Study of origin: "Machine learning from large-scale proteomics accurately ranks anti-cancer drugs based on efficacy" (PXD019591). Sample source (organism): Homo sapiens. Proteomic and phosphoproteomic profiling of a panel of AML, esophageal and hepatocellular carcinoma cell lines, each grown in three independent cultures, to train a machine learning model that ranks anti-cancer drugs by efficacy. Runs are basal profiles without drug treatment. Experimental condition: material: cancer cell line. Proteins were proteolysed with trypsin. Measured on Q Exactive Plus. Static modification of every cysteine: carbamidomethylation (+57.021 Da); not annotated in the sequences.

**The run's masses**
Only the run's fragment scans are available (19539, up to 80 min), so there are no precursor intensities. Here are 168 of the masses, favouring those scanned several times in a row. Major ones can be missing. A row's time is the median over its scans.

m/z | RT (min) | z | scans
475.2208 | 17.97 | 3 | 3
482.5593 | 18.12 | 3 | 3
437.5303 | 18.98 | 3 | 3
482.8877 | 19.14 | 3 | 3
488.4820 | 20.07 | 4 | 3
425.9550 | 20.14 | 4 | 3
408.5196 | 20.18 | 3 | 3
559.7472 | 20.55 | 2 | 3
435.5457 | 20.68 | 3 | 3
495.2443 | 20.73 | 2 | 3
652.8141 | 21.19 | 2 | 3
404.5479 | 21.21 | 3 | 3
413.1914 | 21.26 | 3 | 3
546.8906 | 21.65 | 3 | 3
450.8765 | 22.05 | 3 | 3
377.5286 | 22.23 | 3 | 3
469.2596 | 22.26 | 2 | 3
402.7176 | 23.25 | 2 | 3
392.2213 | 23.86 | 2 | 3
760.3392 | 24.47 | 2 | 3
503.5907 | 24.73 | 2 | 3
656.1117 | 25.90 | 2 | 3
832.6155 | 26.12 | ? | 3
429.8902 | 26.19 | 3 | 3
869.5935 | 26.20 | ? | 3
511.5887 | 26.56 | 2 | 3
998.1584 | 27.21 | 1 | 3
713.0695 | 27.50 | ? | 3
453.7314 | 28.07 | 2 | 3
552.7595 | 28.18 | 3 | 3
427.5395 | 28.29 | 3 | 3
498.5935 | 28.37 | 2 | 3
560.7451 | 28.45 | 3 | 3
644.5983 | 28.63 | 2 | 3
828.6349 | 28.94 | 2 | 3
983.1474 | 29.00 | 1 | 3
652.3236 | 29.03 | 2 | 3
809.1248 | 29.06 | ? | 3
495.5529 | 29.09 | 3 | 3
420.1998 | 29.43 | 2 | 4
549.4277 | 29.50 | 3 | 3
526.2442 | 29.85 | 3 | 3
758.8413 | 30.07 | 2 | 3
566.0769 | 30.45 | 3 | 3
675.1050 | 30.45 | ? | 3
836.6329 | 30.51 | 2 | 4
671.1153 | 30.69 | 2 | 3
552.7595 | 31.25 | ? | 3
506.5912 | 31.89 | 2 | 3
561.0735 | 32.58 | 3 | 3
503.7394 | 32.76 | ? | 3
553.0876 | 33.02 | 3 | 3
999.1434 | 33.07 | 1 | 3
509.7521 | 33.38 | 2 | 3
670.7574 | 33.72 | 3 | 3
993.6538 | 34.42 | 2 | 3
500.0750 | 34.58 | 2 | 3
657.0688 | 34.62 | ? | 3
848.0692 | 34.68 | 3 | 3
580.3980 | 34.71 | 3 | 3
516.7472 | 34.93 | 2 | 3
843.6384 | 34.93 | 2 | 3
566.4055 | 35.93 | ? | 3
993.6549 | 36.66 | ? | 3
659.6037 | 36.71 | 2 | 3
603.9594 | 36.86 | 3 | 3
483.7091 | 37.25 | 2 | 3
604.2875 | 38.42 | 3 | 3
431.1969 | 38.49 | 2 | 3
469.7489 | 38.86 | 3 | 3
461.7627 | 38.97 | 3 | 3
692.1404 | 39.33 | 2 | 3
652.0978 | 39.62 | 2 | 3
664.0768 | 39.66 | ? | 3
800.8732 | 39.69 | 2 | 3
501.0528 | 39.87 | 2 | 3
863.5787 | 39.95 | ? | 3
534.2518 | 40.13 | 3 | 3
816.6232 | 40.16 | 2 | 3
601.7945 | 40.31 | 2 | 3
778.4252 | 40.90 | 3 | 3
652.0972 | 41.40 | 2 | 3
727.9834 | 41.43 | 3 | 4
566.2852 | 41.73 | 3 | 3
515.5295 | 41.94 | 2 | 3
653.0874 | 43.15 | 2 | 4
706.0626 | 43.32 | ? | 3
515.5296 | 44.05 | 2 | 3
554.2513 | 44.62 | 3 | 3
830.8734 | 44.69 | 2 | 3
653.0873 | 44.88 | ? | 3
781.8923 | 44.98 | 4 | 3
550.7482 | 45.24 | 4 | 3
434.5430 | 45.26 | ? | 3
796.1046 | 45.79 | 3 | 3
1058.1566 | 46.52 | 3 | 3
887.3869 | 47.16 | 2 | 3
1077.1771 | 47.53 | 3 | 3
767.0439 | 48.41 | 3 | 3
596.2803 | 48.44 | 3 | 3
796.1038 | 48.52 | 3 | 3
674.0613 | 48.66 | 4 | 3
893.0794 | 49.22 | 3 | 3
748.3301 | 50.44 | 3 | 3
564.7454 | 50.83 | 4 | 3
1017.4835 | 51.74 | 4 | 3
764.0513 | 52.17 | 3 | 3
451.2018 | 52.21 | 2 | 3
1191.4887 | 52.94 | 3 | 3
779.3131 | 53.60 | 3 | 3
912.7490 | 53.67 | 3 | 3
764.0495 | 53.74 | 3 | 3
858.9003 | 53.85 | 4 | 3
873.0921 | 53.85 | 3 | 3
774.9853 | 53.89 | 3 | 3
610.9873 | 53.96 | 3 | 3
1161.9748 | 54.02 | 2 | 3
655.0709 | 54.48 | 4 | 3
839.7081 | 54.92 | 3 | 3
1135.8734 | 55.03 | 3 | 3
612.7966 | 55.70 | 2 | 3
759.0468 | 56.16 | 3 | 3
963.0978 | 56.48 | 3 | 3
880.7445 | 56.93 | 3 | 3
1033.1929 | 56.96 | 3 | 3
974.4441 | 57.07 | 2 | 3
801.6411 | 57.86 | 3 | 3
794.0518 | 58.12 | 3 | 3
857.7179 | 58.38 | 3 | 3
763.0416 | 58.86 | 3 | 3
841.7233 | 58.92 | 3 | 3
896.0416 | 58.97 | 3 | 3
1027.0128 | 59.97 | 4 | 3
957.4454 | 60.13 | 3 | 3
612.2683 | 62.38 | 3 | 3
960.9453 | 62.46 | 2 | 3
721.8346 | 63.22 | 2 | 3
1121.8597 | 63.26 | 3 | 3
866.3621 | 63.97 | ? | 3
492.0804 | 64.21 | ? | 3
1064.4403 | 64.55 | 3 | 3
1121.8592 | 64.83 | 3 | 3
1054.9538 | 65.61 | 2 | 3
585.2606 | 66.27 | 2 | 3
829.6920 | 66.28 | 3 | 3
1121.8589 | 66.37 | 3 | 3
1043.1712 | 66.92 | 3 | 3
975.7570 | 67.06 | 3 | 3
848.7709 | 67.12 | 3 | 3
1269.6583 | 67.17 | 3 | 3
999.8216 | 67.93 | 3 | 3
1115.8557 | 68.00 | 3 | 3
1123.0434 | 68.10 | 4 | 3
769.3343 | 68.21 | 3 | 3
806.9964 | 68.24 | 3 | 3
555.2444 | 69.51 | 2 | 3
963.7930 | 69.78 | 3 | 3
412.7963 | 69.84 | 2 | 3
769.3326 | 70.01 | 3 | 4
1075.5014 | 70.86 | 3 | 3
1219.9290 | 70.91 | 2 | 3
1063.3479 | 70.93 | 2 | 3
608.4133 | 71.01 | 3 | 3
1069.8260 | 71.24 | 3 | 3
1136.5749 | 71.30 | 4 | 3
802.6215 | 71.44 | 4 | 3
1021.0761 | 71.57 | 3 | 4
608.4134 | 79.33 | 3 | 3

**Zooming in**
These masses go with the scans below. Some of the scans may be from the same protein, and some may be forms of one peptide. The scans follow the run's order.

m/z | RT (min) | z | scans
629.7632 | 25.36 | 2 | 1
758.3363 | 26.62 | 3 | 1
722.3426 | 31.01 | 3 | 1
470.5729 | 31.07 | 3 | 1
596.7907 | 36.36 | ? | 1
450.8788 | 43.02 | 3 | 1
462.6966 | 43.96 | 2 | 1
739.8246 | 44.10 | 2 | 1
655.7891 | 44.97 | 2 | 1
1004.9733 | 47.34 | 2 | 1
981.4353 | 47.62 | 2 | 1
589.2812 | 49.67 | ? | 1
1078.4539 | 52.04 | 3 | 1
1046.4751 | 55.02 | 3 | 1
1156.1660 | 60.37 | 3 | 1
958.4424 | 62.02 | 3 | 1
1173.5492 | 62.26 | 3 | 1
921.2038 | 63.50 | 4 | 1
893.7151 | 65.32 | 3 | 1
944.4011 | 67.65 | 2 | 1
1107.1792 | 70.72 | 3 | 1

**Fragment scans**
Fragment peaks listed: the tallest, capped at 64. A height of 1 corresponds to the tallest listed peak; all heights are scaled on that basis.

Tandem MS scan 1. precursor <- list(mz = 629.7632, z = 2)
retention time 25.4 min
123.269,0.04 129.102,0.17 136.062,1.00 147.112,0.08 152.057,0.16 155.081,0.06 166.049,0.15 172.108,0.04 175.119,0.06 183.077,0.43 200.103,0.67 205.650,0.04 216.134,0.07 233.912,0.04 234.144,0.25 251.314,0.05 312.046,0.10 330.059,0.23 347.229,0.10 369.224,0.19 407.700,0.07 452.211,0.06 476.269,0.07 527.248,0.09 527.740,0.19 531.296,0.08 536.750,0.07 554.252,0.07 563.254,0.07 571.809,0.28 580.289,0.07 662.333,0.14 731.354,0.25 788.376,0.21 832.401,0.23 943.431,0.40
Proposed sequence: AQETS(ph)GEEISK - 90%; else AQET(ph)SGEEISK - 10%
Too few site-determining ions to place the modification firmly.
Peak labels (first sequence):
147.112	y1
234.144	y2
347.229	y3
476.269	y4
662.333	y6
200.103	b2
129.102	y1-H2O
216.134	y2-H2O
731.354	y7-H3PO4
832.401	y8-H3PO4
183.077	b2-NH3
172.108	a2

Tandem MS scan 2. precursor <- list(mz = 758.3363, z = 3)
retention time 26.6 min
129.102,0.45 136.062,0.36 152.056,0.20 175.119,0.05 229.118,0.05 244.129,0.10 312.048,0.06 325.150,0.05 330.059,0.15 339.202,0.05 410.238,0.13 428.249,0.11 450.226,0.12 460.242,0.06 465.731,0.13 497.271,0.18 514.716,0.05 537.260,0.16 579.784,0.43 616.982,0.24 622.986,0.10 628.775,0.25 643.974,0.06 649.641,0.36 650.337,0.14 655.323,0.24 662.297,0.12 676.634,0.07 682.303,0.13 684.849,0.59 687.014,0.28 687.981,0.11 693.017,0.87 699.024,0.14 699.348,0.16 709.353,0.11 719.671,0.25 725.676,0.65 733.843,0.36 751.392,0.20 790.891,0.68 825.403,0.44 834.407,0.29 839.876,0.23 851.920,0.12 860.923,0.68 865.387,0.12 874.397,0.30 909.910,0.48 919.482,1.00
Proposed sequence: LDKAS(ph)PDSRHS(ph)PATISSSTR - 90%; else LDKAS(ph)PDS(ph)RHSPATISSSTR - 10%
Too few site-determining ions to place the modification firmly.
Peak labels (first sequence):
175.119	y1
450.226	y4
537.260	y5
650.337	y6
751.392	y7
919.482	y9
460.242	y9++
733.843	y13++
839.876	y15++
229.118	b2
428.249	b4
684.849	y13-H3PO4++
790.891	y15-H3PO4++
874.397	y16-H3PO4++
909.910	y17-H3PO4++
339.202	b3-H2O
410.238	b4-H2O
497.271	b5-H3PO4
709.353	b7-H3PO4
628.775	b11-H3PO4++
725.676	prec-H3PO4+++
244.129	int(DK)

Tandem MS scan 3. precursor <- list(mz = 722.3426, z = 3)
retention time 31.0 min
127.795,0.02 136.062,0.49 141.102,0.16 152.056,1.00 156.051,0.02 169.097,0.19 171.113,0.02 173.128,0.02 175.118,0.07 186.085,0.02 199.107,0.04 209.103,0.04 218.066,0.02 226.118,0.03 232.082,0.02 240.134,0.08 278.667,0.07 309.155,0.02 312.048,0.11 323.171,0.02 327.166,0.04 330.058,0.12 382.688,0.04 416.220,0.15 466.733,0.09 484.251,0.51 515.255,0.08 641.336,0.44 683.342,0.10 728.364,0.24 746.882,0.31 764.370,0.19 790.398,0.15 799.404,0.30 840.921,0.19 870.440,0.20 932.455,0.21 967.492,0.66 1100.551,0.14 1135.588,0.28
Proposed sequence: TPADRGPS(ph)PAPAPAASPQPGSR - 85%; else T(ph)PADRGPSPAPAPAASPQPGSR - 15%
Too few site-determining ions to place the modification firmly.
Peak labels (first sequence):
175.118	y1
416.220	y4
641.336	y6
728.364	y7
799.404	y8
870.440	y9
967.492	y10
484.251	y10++
1135.588	y12
199.107	b2
764.370	b8-H3PO4
382.688	b8-H3PO4++
932.455	b10-H3PO4
466.733	b10-H3PO4++
515.255	b11-H3PO4++
1100.551	b12-H3PO4
171.113	a2
141.102	int(PA-CO)
169.097	int(PA)
226.118	int(PQ)
240.134	int(APA)
323.171	int(PQP)
327.166	int(PAAS)

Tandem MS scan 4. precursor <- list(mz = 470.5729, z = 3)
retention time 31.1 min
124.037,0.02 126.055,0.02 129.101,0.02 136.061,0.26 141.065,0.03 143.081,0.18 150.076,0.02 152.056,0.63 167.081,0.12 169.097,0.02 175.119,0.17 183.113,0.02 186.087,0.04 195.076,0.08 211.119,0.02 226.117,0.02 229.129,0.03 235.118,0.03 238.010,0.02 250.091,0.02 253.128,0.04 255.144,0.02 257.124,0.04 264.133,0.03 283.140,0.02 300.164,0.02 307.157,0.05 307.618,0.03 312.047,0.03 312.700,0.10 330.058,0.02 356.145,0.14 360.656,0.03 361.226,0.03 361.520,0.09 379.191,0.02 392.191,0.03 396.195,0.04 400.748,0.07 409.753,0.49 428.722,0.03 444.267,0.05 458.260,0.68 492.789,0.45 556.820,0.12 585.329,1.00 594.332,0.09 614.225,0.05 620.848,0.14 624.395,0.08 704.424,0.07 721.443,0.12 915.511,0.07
Proposed sequence: AAGGAPS(ph)PPPPVRR - 99%
Peak labels:
175.119	y1
624.395	y5
312.700	y5++
721.443	y6
361.226	y6++
409.753	y7++
143.081	b2
257.124	b4
704.424	y6-NH3
444.267	y8-H3PO4++
492.789	y9-H3PO4++
556.820	y11-H3PO4++
585.329	y12-H3PO4++
620.848	y13-H3PO4++
229.129	a4
169.097	int(AP)
186.087	int(AGG)
226.117	int(GAP)
283.140	int(GGAP)

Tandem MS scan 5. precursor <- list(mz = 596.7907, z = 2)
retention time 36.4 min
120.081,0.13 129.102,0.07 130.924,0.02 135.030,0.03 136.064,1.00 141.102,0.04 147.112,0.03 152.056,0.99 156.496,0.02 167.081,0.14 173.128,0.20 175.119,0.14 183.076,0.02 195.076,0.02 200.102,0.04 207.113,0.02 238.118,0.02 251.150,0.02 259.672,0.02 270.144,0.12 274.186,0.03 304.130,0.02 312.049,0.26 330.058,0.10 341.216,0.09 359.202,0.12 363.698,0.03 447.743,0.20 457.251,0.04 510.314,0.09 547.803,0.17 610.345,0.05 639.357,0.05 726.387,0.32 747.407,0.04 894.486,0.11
Proposed sequence: SIS(ph)VSEHVVR - 98%
Peak labels:
175.119	y1
274.186	y2
510.314	y4
639.357	y5
726.387	y6
363.698	y6++
447.743	y8-H3PO4++
270.144	b3-H3PO4
173.128	a2
547.803	prec-H3PO4++

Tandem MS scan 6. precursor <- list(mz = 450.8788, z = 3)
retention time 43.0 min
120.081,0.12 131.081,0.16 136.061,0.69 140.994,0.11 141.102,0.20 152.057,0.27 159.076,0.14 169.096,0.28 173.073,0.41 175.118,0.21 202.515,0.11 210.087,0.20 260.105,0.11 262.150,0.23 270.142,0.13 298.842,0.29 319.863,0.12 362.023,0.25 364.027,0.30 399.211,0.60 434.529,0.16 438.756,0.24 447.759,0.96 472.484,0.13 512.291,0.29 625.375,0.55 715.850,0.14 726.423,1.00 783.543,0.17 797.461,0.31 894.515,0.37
Proposed sequence: ASS(ph)MPATLLHSR - 70%; else AS(ph)SMPATLLHSR - 30%
Too few site-determining ions to place the modification firmly.
Peak labels (first sequence):
175.118	y1
262.150	y2
399.211	y3
512.291	y4
625.375	y5
726.423	y6
797.461	y7
894.515	y8
447.759	y8++
159.076	b2
438.756	y8-H2O++
131.081	a2
141.102	int(PA-CO)
169.096	int(PA)
270.142	int(PAT)

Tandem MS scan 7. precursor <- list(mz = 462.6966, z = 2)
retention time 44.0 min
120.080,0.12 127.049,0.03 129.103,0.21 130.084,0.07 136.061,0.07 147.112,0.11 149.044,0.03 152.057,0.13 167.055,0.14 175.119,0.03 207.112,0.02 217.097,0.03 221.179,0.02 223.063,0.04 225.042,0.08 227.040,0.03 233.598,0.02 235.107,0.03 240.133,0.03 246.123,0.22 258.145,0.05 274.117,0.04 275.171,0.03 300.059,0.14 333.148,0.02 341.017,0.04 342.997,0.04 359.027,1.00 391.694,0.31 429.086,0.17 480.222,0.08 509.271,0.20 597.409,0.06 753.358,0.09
Proposed sequence: unknown

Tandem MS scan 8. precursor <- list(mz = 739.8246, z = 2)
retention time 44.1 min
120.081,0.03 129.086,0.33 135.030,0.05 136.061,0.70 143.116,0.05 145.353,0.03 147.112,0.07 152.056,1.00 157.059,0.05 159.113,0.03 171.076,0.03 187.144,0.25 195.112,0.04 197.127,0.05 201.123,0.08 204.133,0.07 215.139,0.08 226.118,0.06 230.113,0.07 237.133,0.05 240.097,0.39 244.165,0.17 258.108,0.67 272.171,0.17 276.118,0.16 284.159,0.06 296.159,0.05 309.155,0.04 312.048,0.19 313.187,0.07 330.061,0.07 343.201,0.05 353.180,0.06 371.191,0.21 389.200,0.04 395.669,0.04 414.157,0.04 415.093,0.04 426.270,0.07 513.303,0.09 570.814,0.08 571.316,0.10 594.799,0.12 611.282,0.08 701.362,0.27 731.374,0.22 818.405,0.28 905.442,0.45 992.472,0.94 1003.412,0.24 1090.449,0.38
Proposed sequence: SSTLSSSSMSLS(ph)PK - 98%
Peak labels:
147.112	y1
244.165	y2
611.282	y5
1003.412	y9
1090.449	y10
276.118	b3
389.200	b4
313.187	y3-H3PO4
426.270	y4-H3PO4
513.303	y5-H3PO4
731.374	y7-H3PO4
818.405	y8-H3PO4
905.442	y9-H3PO4
992.472	y10-H3PO4
157.059	b2-H2O
258.108	b3-H2O
371.191	b4-H2O
187.144	int(TL-CO)
197.127	int(TL-H2O)
201.123	int(LS)
215.139	int(TL)

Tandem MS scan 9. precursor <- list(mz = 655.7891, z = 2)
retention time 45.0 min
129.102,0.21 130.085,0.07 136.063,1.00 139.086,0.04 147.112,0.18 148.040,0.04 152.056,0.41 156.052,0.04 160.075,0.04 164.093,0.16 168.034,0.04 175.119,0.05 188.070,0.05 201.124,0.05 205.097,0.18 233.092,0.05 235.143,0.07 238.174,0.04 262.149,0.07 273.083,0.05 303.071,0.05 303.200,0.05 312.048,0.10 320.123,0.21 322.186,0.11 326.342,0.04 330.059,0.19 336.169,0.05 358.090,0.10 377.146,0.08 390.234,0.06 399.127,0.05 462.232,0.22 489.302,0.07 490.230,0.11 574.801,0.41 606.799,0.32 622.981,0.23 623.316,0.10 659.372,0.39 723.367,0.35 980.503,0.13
Proposed sequence: S(ph)YSGLSM(ox)VSGVK - 99%
Peak labels:
147.112	y1
303.200	y3
390.234	y4
489.302	y5
723.367	y7
980.503	y10
129.102	y1-H2O
130.085	y1-NH3
659.372	y7-CH4SO
233.092	b2-H3PO4
320.123	b3-H3PO4
377.146	b4-H3PO4
490.230	b5-H3PO4
303.071	a2
606.799	prec-H3PO4++

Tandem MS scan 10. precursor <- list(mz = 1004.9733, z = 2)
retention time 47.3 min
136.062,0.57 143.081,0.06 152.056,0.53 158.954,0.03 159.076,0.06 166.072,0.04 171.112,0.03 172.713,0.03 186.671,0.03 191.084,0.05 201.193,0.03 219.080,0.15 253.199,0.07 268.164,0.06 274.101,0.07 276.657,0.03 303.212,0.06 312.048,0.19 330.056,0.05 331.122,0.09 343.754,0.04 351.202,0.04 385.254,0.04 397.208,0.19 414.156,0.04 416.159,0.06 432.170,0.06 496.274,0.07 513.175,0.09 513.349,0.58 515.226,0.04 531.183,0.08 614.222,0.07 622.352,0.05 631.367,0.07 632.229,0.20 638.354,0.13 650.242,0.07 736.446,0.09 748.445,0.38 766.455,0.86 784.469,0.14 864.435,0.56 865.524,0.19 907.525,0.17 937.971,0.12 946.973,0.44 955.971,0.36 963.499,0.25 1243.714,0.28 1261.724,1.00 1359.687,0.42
Proposed sequence: SMGTGDTPGLEVPSS(ph)PLRK - 85%; else anything else - 15%
Peak labels:
303.212	y2
513.349	y4
864.435	y7
963.499	y8
1359.687	y12
219.080	b2
650.242	b7
766.455	y7-H3PO4
865.524	y8-H3PO4
1261.724	y12-H3PO4
631.367	y12-H3PO4++
416.159	b5-H2O
531.183	b6-H2O
632.229	b7-H2O
191.084	a2
955.971	prec-H3PO4++
159.076	int(GT)
171.112	int(GL)
268.164	int(PGL)
274.101	int(TGD)
331.122	int(GTGD)
397.208	int(PGLE)
496.274	int(PGLEV)

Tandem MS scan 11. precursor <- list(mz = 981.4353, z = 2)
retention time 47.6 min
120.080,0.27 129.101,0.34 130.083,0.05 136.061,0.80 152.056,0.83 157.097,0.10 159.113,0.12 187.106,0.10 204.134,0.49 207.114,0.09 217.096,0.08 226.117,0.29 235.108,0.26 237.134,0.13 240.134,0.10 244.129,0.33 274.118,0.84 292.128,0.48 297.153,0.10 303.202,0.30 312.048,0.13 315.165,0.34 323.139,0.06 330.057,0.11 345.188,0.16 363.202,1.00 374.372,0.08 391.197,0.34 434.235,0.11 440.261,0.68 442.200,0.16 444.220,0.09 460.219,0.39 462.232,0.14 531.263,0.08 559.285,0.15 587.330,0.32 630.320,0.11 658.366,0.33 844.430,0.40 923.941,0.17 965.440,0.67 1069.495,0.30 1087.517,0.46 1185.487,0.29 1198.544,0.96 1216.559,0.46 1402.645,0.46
Proposed sequence: FSGVASVESSS(ph)GEAFHVGK - 70%; else FSGVASVESS(ph)SGEAFHVGK - 15%; else FSGVASVES(ph)SSGEAFHVGK - 15%
Too few site-determining ions to place the modification firmly.
Peak labels (first sequence):
204.134	y2
303.202	y3
440.261	y4
587.330	y5
658.366	y6
844.430	y8
1185.487	y11
235.108	b2
292.128	b3
391.197	b4
462.232	b5
129.101	y1-H2O
187.106	y2-NH3
1087.517	y11-H3PO4
1216.559	y12-H3PO4
1402.645	y14-H3PO4
217.096	b2-H2O
274.118	b3-H2O
444.220	b5-H2O
630.320	b7-H2O
207.114	a2
363.202	a4
157.097	int(GV)
226.117	int(SGV-H2O)
237.134	int(HV)
244.129	int(SGV)
315.165	int(SGVA)
120.080	Imm-F

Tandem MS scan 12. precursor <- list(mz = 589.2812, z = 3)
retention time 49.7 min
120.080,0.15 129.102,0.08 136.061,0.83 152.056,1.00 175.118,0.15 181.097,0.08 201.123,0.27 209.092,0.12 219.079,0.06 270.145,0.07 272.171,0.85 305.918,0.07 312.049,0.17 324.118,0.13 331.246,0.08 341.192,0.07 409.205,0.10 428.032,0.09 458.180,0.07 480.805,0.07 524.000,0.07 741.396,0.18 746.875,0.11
Proposed sequence: KASS(ph)LDS(ph)AVPIAPPPR - 20%; else KAS(ph)SLDS(ph)AVPIAPPPR - 15%; else KAS(ph)S(ph)LDSAVPIAPPPR - 10%; else KIEEVRDAMENEM(ox)R - 5%; else anything else - 50%
Peak labels (first sequence):
175.118	y1
272.171	y2
270.145	b3-NH3
219.079	b4-NH3++

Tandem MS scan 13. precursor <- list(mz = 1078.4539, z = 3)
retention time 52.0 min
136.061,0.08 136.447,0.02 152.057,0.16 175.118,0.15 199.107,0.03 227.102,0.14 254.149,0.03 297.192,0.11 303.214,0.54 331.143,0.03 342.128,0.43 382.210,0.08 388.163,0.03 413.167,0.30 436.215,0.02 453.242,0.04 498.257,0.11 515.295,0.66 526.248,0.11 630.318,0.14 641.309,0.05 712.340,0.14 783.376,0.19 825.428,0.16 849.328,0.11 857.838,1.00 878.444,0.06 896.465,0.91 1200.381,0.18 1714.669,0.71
Proposed sequence: APGVQMQAIPEDAIPEES(ph)GDEDEDDPDKR - 90%
Peak labels:
175.118	y1
303.214	y2
515.295	y4
630.318	y5
453.242	b5
712.340	b7
783.376	b8
896.465	b9
498.257	y4-NH3
1714.669	y15-H3PO4
857.838	y15-H3PO4++
436.215	b5-NH3
878.444	b9-H2O
199.107	int(PE-CO)
227.102	int(PE)
254.149	int(PGV)
331.143	int(MQA)
342.128	int(PED)
382.210	int(PGVQ)
388.163	int(QMQ)
413.167	int(PEDA)
526.248	int(PEDAI)
641.309	int(PGVQMQ)

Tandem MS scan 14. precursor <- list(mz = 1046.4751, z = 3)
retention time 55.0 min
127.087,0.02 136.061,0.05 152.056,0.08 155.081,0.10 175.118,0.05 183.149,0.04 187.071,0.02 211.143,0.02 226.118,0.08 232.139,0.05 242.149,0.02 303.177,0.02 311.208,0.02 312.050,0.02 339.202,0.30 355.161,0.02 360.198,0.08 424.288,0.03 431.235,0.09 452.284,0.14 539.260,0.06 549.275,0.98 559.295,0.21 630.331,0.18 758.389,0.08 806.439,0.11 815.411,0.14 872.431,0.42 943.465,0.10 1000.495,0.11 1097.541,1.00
Proposed sequence: EGYAKDMVTDFDEKHDEY(ph)LILLQQR picked at isotope +1 - 25%; else EGY(ph)AKDMVTDFDEKHDEYLILLQQR picked at isotope +1 - 10%; else EGYAKDMVT(ph)DFDEKHDEYLILLQQR picked at isotope +1 - 5%; else EGYAKDMVT(ph)DFDEKHDEYLILLQ(deam)QR - 5%; else anything else - 55%
Peak labels (first sequence):
175.118	y1
303.177	y2
431.235	y3
187.071	b2

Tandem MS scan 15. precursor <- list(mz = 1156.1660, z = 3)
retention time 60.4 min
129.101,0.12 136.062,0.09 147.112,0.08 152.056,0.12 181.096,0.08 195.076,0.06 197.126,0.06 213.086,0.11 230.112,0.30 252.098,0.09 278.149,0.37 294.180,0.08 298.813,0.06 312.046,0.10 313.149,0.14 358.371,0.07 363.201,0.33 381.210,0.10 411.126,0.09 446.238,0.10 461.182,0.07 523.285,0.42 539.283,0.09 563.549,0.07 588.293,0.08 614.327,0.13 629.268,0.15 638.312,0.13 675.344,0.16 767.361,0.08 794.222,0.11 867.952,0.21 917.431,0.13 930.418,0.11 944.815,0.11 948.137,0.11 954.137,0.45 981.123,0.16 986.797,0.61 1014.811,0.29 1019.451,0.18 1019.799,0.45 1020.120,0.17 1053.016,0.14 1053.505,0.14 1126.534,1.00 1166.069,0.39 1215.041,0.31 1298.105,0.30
Proposed sequence: TQT(ph)PPVS(ph)PAPQPTEERLPSS(ph)PVYEDAASFK - 65%; else TQT(ph)PPVS(ph)PAPQPTEERLPS(ph)SPVYEDAASFK - 15%; else TQT(ph)PPVS(ph)PAPQPT(ph)EERLPSSPVYEDAASFK - 5%; else anything else - 15%
Too few site-determining ions to place the modification firmly.
Peak labels (first sequence):
147.112	y1
294.180	y2
381.210	y3
523.285	y5
638.312	y6
767.361	y7
930.418	y8
1126.534	y10
1019.451	y27+++
230.112	b2
411.126	b3
129.101	y1-H2O
363.201	y3-H2O
1053.016	y19-H3PO4++
213.086	b2-NH3
313.149	b3-H3PO4
629.268	int(PPVS(ph)PA)

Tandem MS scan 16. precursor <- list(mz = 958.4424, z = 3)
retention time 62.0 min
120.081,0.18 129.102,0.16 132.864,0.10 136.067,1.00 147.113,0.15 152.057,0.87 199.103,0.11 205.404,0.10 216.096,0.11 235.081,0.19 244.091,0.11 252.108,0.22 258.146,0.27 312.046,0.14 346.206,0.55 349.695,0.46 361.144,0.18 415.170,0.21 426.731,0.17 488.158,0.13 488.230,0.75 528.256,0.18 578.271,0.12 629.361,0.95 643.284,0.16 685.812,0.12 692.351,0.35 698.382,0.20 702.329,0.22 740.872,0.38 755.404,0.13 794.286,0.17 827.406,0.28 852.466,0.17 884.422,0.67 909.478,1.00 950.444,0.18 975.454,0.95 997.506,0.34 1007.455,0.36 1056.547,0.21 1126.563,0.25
Proposed sequence: NHYLDLAGIENYTSQFGPGS(ph)PSVAQK - 99%
Peak labels:
147.113	y1
346.206	y3
629.361	y6
950.444	y9
1007.455	y10
252.108	b2
415.170	b3
528.256	b4
643.284	b5
827.406	b7
884.422	b8
997.506	b9
1126.563	b10
702.329	b12++
129.102	y1-H2O
258.146	y2-NH3
698.382	y7-H3PO4
349.695	y7-H3PO4++
755.404	y8-H3PO4
852.466	y9-H3PO4
426.731	y9-H3PO4++
909.478	y10-H3PO4
1056.547	y11-H3PO4
235.081	b2-NH3
216.096	int(SQ)
244.091	int(EN)
120.081	Imm-F

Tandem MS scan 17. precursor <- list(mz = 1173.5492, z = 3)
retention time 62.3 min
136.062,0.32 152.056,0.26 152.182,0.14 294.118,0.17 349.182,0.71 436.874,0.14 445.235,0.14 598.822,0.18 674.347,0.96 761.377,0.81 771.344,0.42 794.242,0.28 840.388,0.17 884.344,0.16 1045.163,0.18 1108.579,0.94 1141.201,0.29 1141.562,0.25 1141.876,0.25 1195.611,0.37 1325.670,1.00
Proposed sequence: SS(ph)HYGGSLPNVNQIGSGLAEFQSPLHSPLDSSR - 30%; else S(ph)SHYGGSLPNVNQIGSGLAEFQSPLHSPLDSSR - 15%; else SSHYGGS(ph)LPNVNQIGSGLAEFQSPLHSPLDSSR - 10%; else anything else - 45%
Too few site-determining ions to place the modification firmly.
Peak labels (first sequence):
349.182	y3
674.347	y6
761.377	y7
1108.579	y10
1195.611	y11
1325.670	y25++
294.118	b3-H3PO4
771.344	b8-H3PO4

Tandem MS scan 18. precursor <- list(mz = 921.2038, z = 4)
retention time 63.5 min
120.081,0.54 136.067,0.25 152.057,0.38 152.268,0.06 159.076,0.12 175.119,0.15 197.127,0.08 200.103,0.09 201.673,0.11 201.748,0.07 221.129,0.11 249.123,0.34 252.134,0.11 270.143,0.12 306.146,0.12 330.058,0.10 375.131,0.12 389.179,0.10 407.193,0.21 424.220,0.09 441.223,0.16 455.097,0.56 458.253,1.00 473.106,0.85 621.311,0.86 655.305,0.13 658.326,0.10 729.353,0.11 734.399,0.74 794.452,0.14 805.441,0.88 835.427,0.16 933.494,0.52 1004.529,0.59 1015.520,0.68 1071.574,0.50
Proposed sequence: SAFTPATATGSS(ph)PSPVLGQGEKVEGLQAQALYPWR - 35%; else SAFTPATATGSSPS(ph)PVLGQGEKVEGLQAQALYPWR - 35%; else SAFTPATATGS(ph)SPSPVLGQGEKVEGLQAQALYPWR - 10%; else anything else - 20%
Too few site-determining ions to place the modification firmly.
Peak labels (first sequence):
175.119	y1
458.253	y3
621.311	y4
734.399	y5
805.441	y6
933.494	y7
1004.529	y8
1015.520	y18++
159.076	b2
306.146	b3
407.193	b4
441.223	y3-NH3
389.179	b4-H2O
658.326	b7-H2O
729.353	b8-H2O
197.127	int(PV)
200.103	int(QA)
221.129	int(FT-CO)
249.123	int(FT)
252.134	int(TPA-H2O)
270.143	int(TPA)
120.081	Imm-F

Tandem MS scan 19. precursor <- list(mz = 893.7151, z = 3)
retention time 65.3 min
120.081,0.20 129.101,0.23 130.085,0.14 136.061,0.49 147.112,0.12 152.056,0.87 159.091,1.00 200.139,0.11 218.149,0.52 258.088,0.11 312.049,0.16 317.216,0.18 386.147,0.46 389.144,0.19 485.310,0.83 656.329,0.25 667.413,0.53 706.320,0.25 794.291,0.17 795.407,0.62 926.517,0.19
Proposed sequence: GFWSDICSTDTPCQMQLS(ph)PAVAK - 90%
Peak labels:
147.112	y1
218.149	y2
317.216	y3
485.310	y5
706.320	b6
129.101	y1-H2O
130.085	y1-NH3
200.139	y2-H2O
667.413	y7-H3PO4
926.517	y9-H3PO4
656.329	y12-H3PO4++
258.088	int(PC)
386.147	int(PCQ)
389.144	int(WSD)
120.081	Imm-F
159.091	Imm-W

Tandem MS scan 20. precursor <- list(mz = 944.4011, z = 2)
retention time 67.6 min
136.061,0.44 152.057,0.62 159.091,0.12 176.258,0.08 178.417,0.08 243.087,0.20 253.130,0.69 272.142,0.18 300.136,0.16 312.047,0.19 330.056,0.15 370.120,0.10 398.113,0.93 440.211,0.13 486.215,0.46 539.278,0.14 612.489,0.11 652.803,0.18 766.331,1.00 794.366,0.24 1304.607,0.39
Proposed sequence: S(ph)MVWPGDGLVPDTAEPH - 90%
Peak labels:
253.130	y2
766.331	y7
1304.607	y13
652.803	y13++
398.113	b3
300.136	b3-H3PO4
486.215	b4-H3PO4
370.120	a3
440.211	int(PGDGL)
539.278	int(PGDGLV)
159.091	Imm-W

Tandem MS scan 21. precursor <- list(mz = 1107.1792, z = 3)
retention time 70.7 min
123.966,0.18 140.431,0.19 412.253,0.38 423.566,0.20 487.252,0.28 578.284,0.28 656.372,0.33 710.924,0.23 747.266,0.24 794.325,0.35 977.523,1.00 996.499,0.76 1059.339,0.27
Proposed sequence: AS(ph)TDNEELLQFPLELCSDSLPSHPFPPAK - 35%; else AST(ph)DNEELLQFPLELCSDSLPSHPFPPAK - 20%; else anything else - 45%
Too few site-determining ions to place the modification firmly.
Peak labels (first sequence):
412.253	y4
656.372	y6
977.523	y9
996.499	y18++
487.252	int(FPLE)

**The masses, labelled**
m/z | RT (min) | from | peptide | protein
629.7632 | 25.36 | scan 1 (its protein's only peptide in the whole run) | AQETS(ph)GEEISK (site uncertain) | IGFBP1 (rests on one peptide)
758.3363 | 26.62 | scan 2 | LDKAS(ph)PDSRHS(ph)PATISSSTR (site uncertain) | TBX3
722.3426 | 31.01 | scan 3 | TPADRGPS(ph)PAPAPAASPQPGSR (site uncertain) | ZFPM1
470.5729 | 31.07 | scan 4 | AAGGAPS(ph)PPPPVRR | TBC1D10B
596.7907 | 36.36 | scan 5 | SIS(ph)VSEHVVR | TSC2
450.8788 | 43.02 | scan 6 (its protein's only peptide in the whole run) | ASS(ph)MPATLLHSR (site uncertain) | KANK4 (rests on one peptide)
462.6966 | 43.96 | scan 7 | unknown | -
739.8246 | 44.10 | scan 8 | SSTLSSSSMSLS(ph)PK | TBX3
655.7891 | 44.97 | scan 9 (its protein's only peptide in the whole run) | S(ph)YSGLSM(ox)VSGVK | SPAST (rests on one peptide)
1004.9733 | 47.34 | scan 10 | SMGTGDTPGLEVPSS(ph)PLRK | ZC3HC1
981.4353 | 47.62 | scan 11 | FSGVASVESSS(ph)GEAFHVGK (site uncertain) | AHSG of Bos taurus, a contaminant
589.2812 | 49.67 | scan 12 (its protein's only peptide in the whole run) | KASS(ph)LDS(ph)AVPIAPPPR (only a guess) | SH3RF1, if the peptide is right (rests on one peptide)
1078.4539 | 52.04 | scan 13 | APGVQMQAIPEDAIPEES(ph)GDEDEDDPDKR | HDAC1
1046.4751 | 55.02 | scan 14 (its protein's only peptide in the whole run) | EGYAKDMVTDFDEKHDEY(ph)LILLQQR picked at isotope +1 (only a guess) | KATNIP, if the peptide is right (rests on one peptide)
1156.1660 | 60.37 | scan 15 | TQT(ph)PPVS(ph)PAPQPTEERLPSS(ph)PVYEDAASFK (site uncertain) | CTTN
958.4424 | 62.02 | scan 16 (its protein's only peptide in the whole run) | NHYLDLAGIENYTSQFGPGS(ph)PSVAQK | NKD1 (rests on one peptide)
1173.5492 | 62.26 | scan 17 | SS(ph)HYGGSLPNVNQIGSGLAEFQSPLHSPLDSSR (only a guess) | CRTC2, if the peptide is right
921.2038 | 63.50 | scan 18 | SAFTPATATGSS(ph)PSPVLGQGEKVEGLQAQALYPWR (only a guess) | ITSN1, if the peptide is right
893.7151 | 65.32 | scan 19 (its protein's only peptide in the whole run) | GFWSDICSTDTPCQMQLS(ph)PAVAK | BACH1 (rests on one peptide)
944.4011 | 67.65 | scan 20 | S(ph)MVWPGDGLVPDTAEPH | GIT2
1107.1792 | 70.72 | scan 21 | AS(ph)TDNEELLQFPLELCSDSLPSHPFPPAK (only a guess) | C2CD5, if the peptide is right

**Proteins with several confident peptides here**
- Scans 2 and 8: 2 peptides of T-box transcription factor TBX3 (TBX3, O15119). These scans cover residues 428-447 and 696-709 of its 743 residues.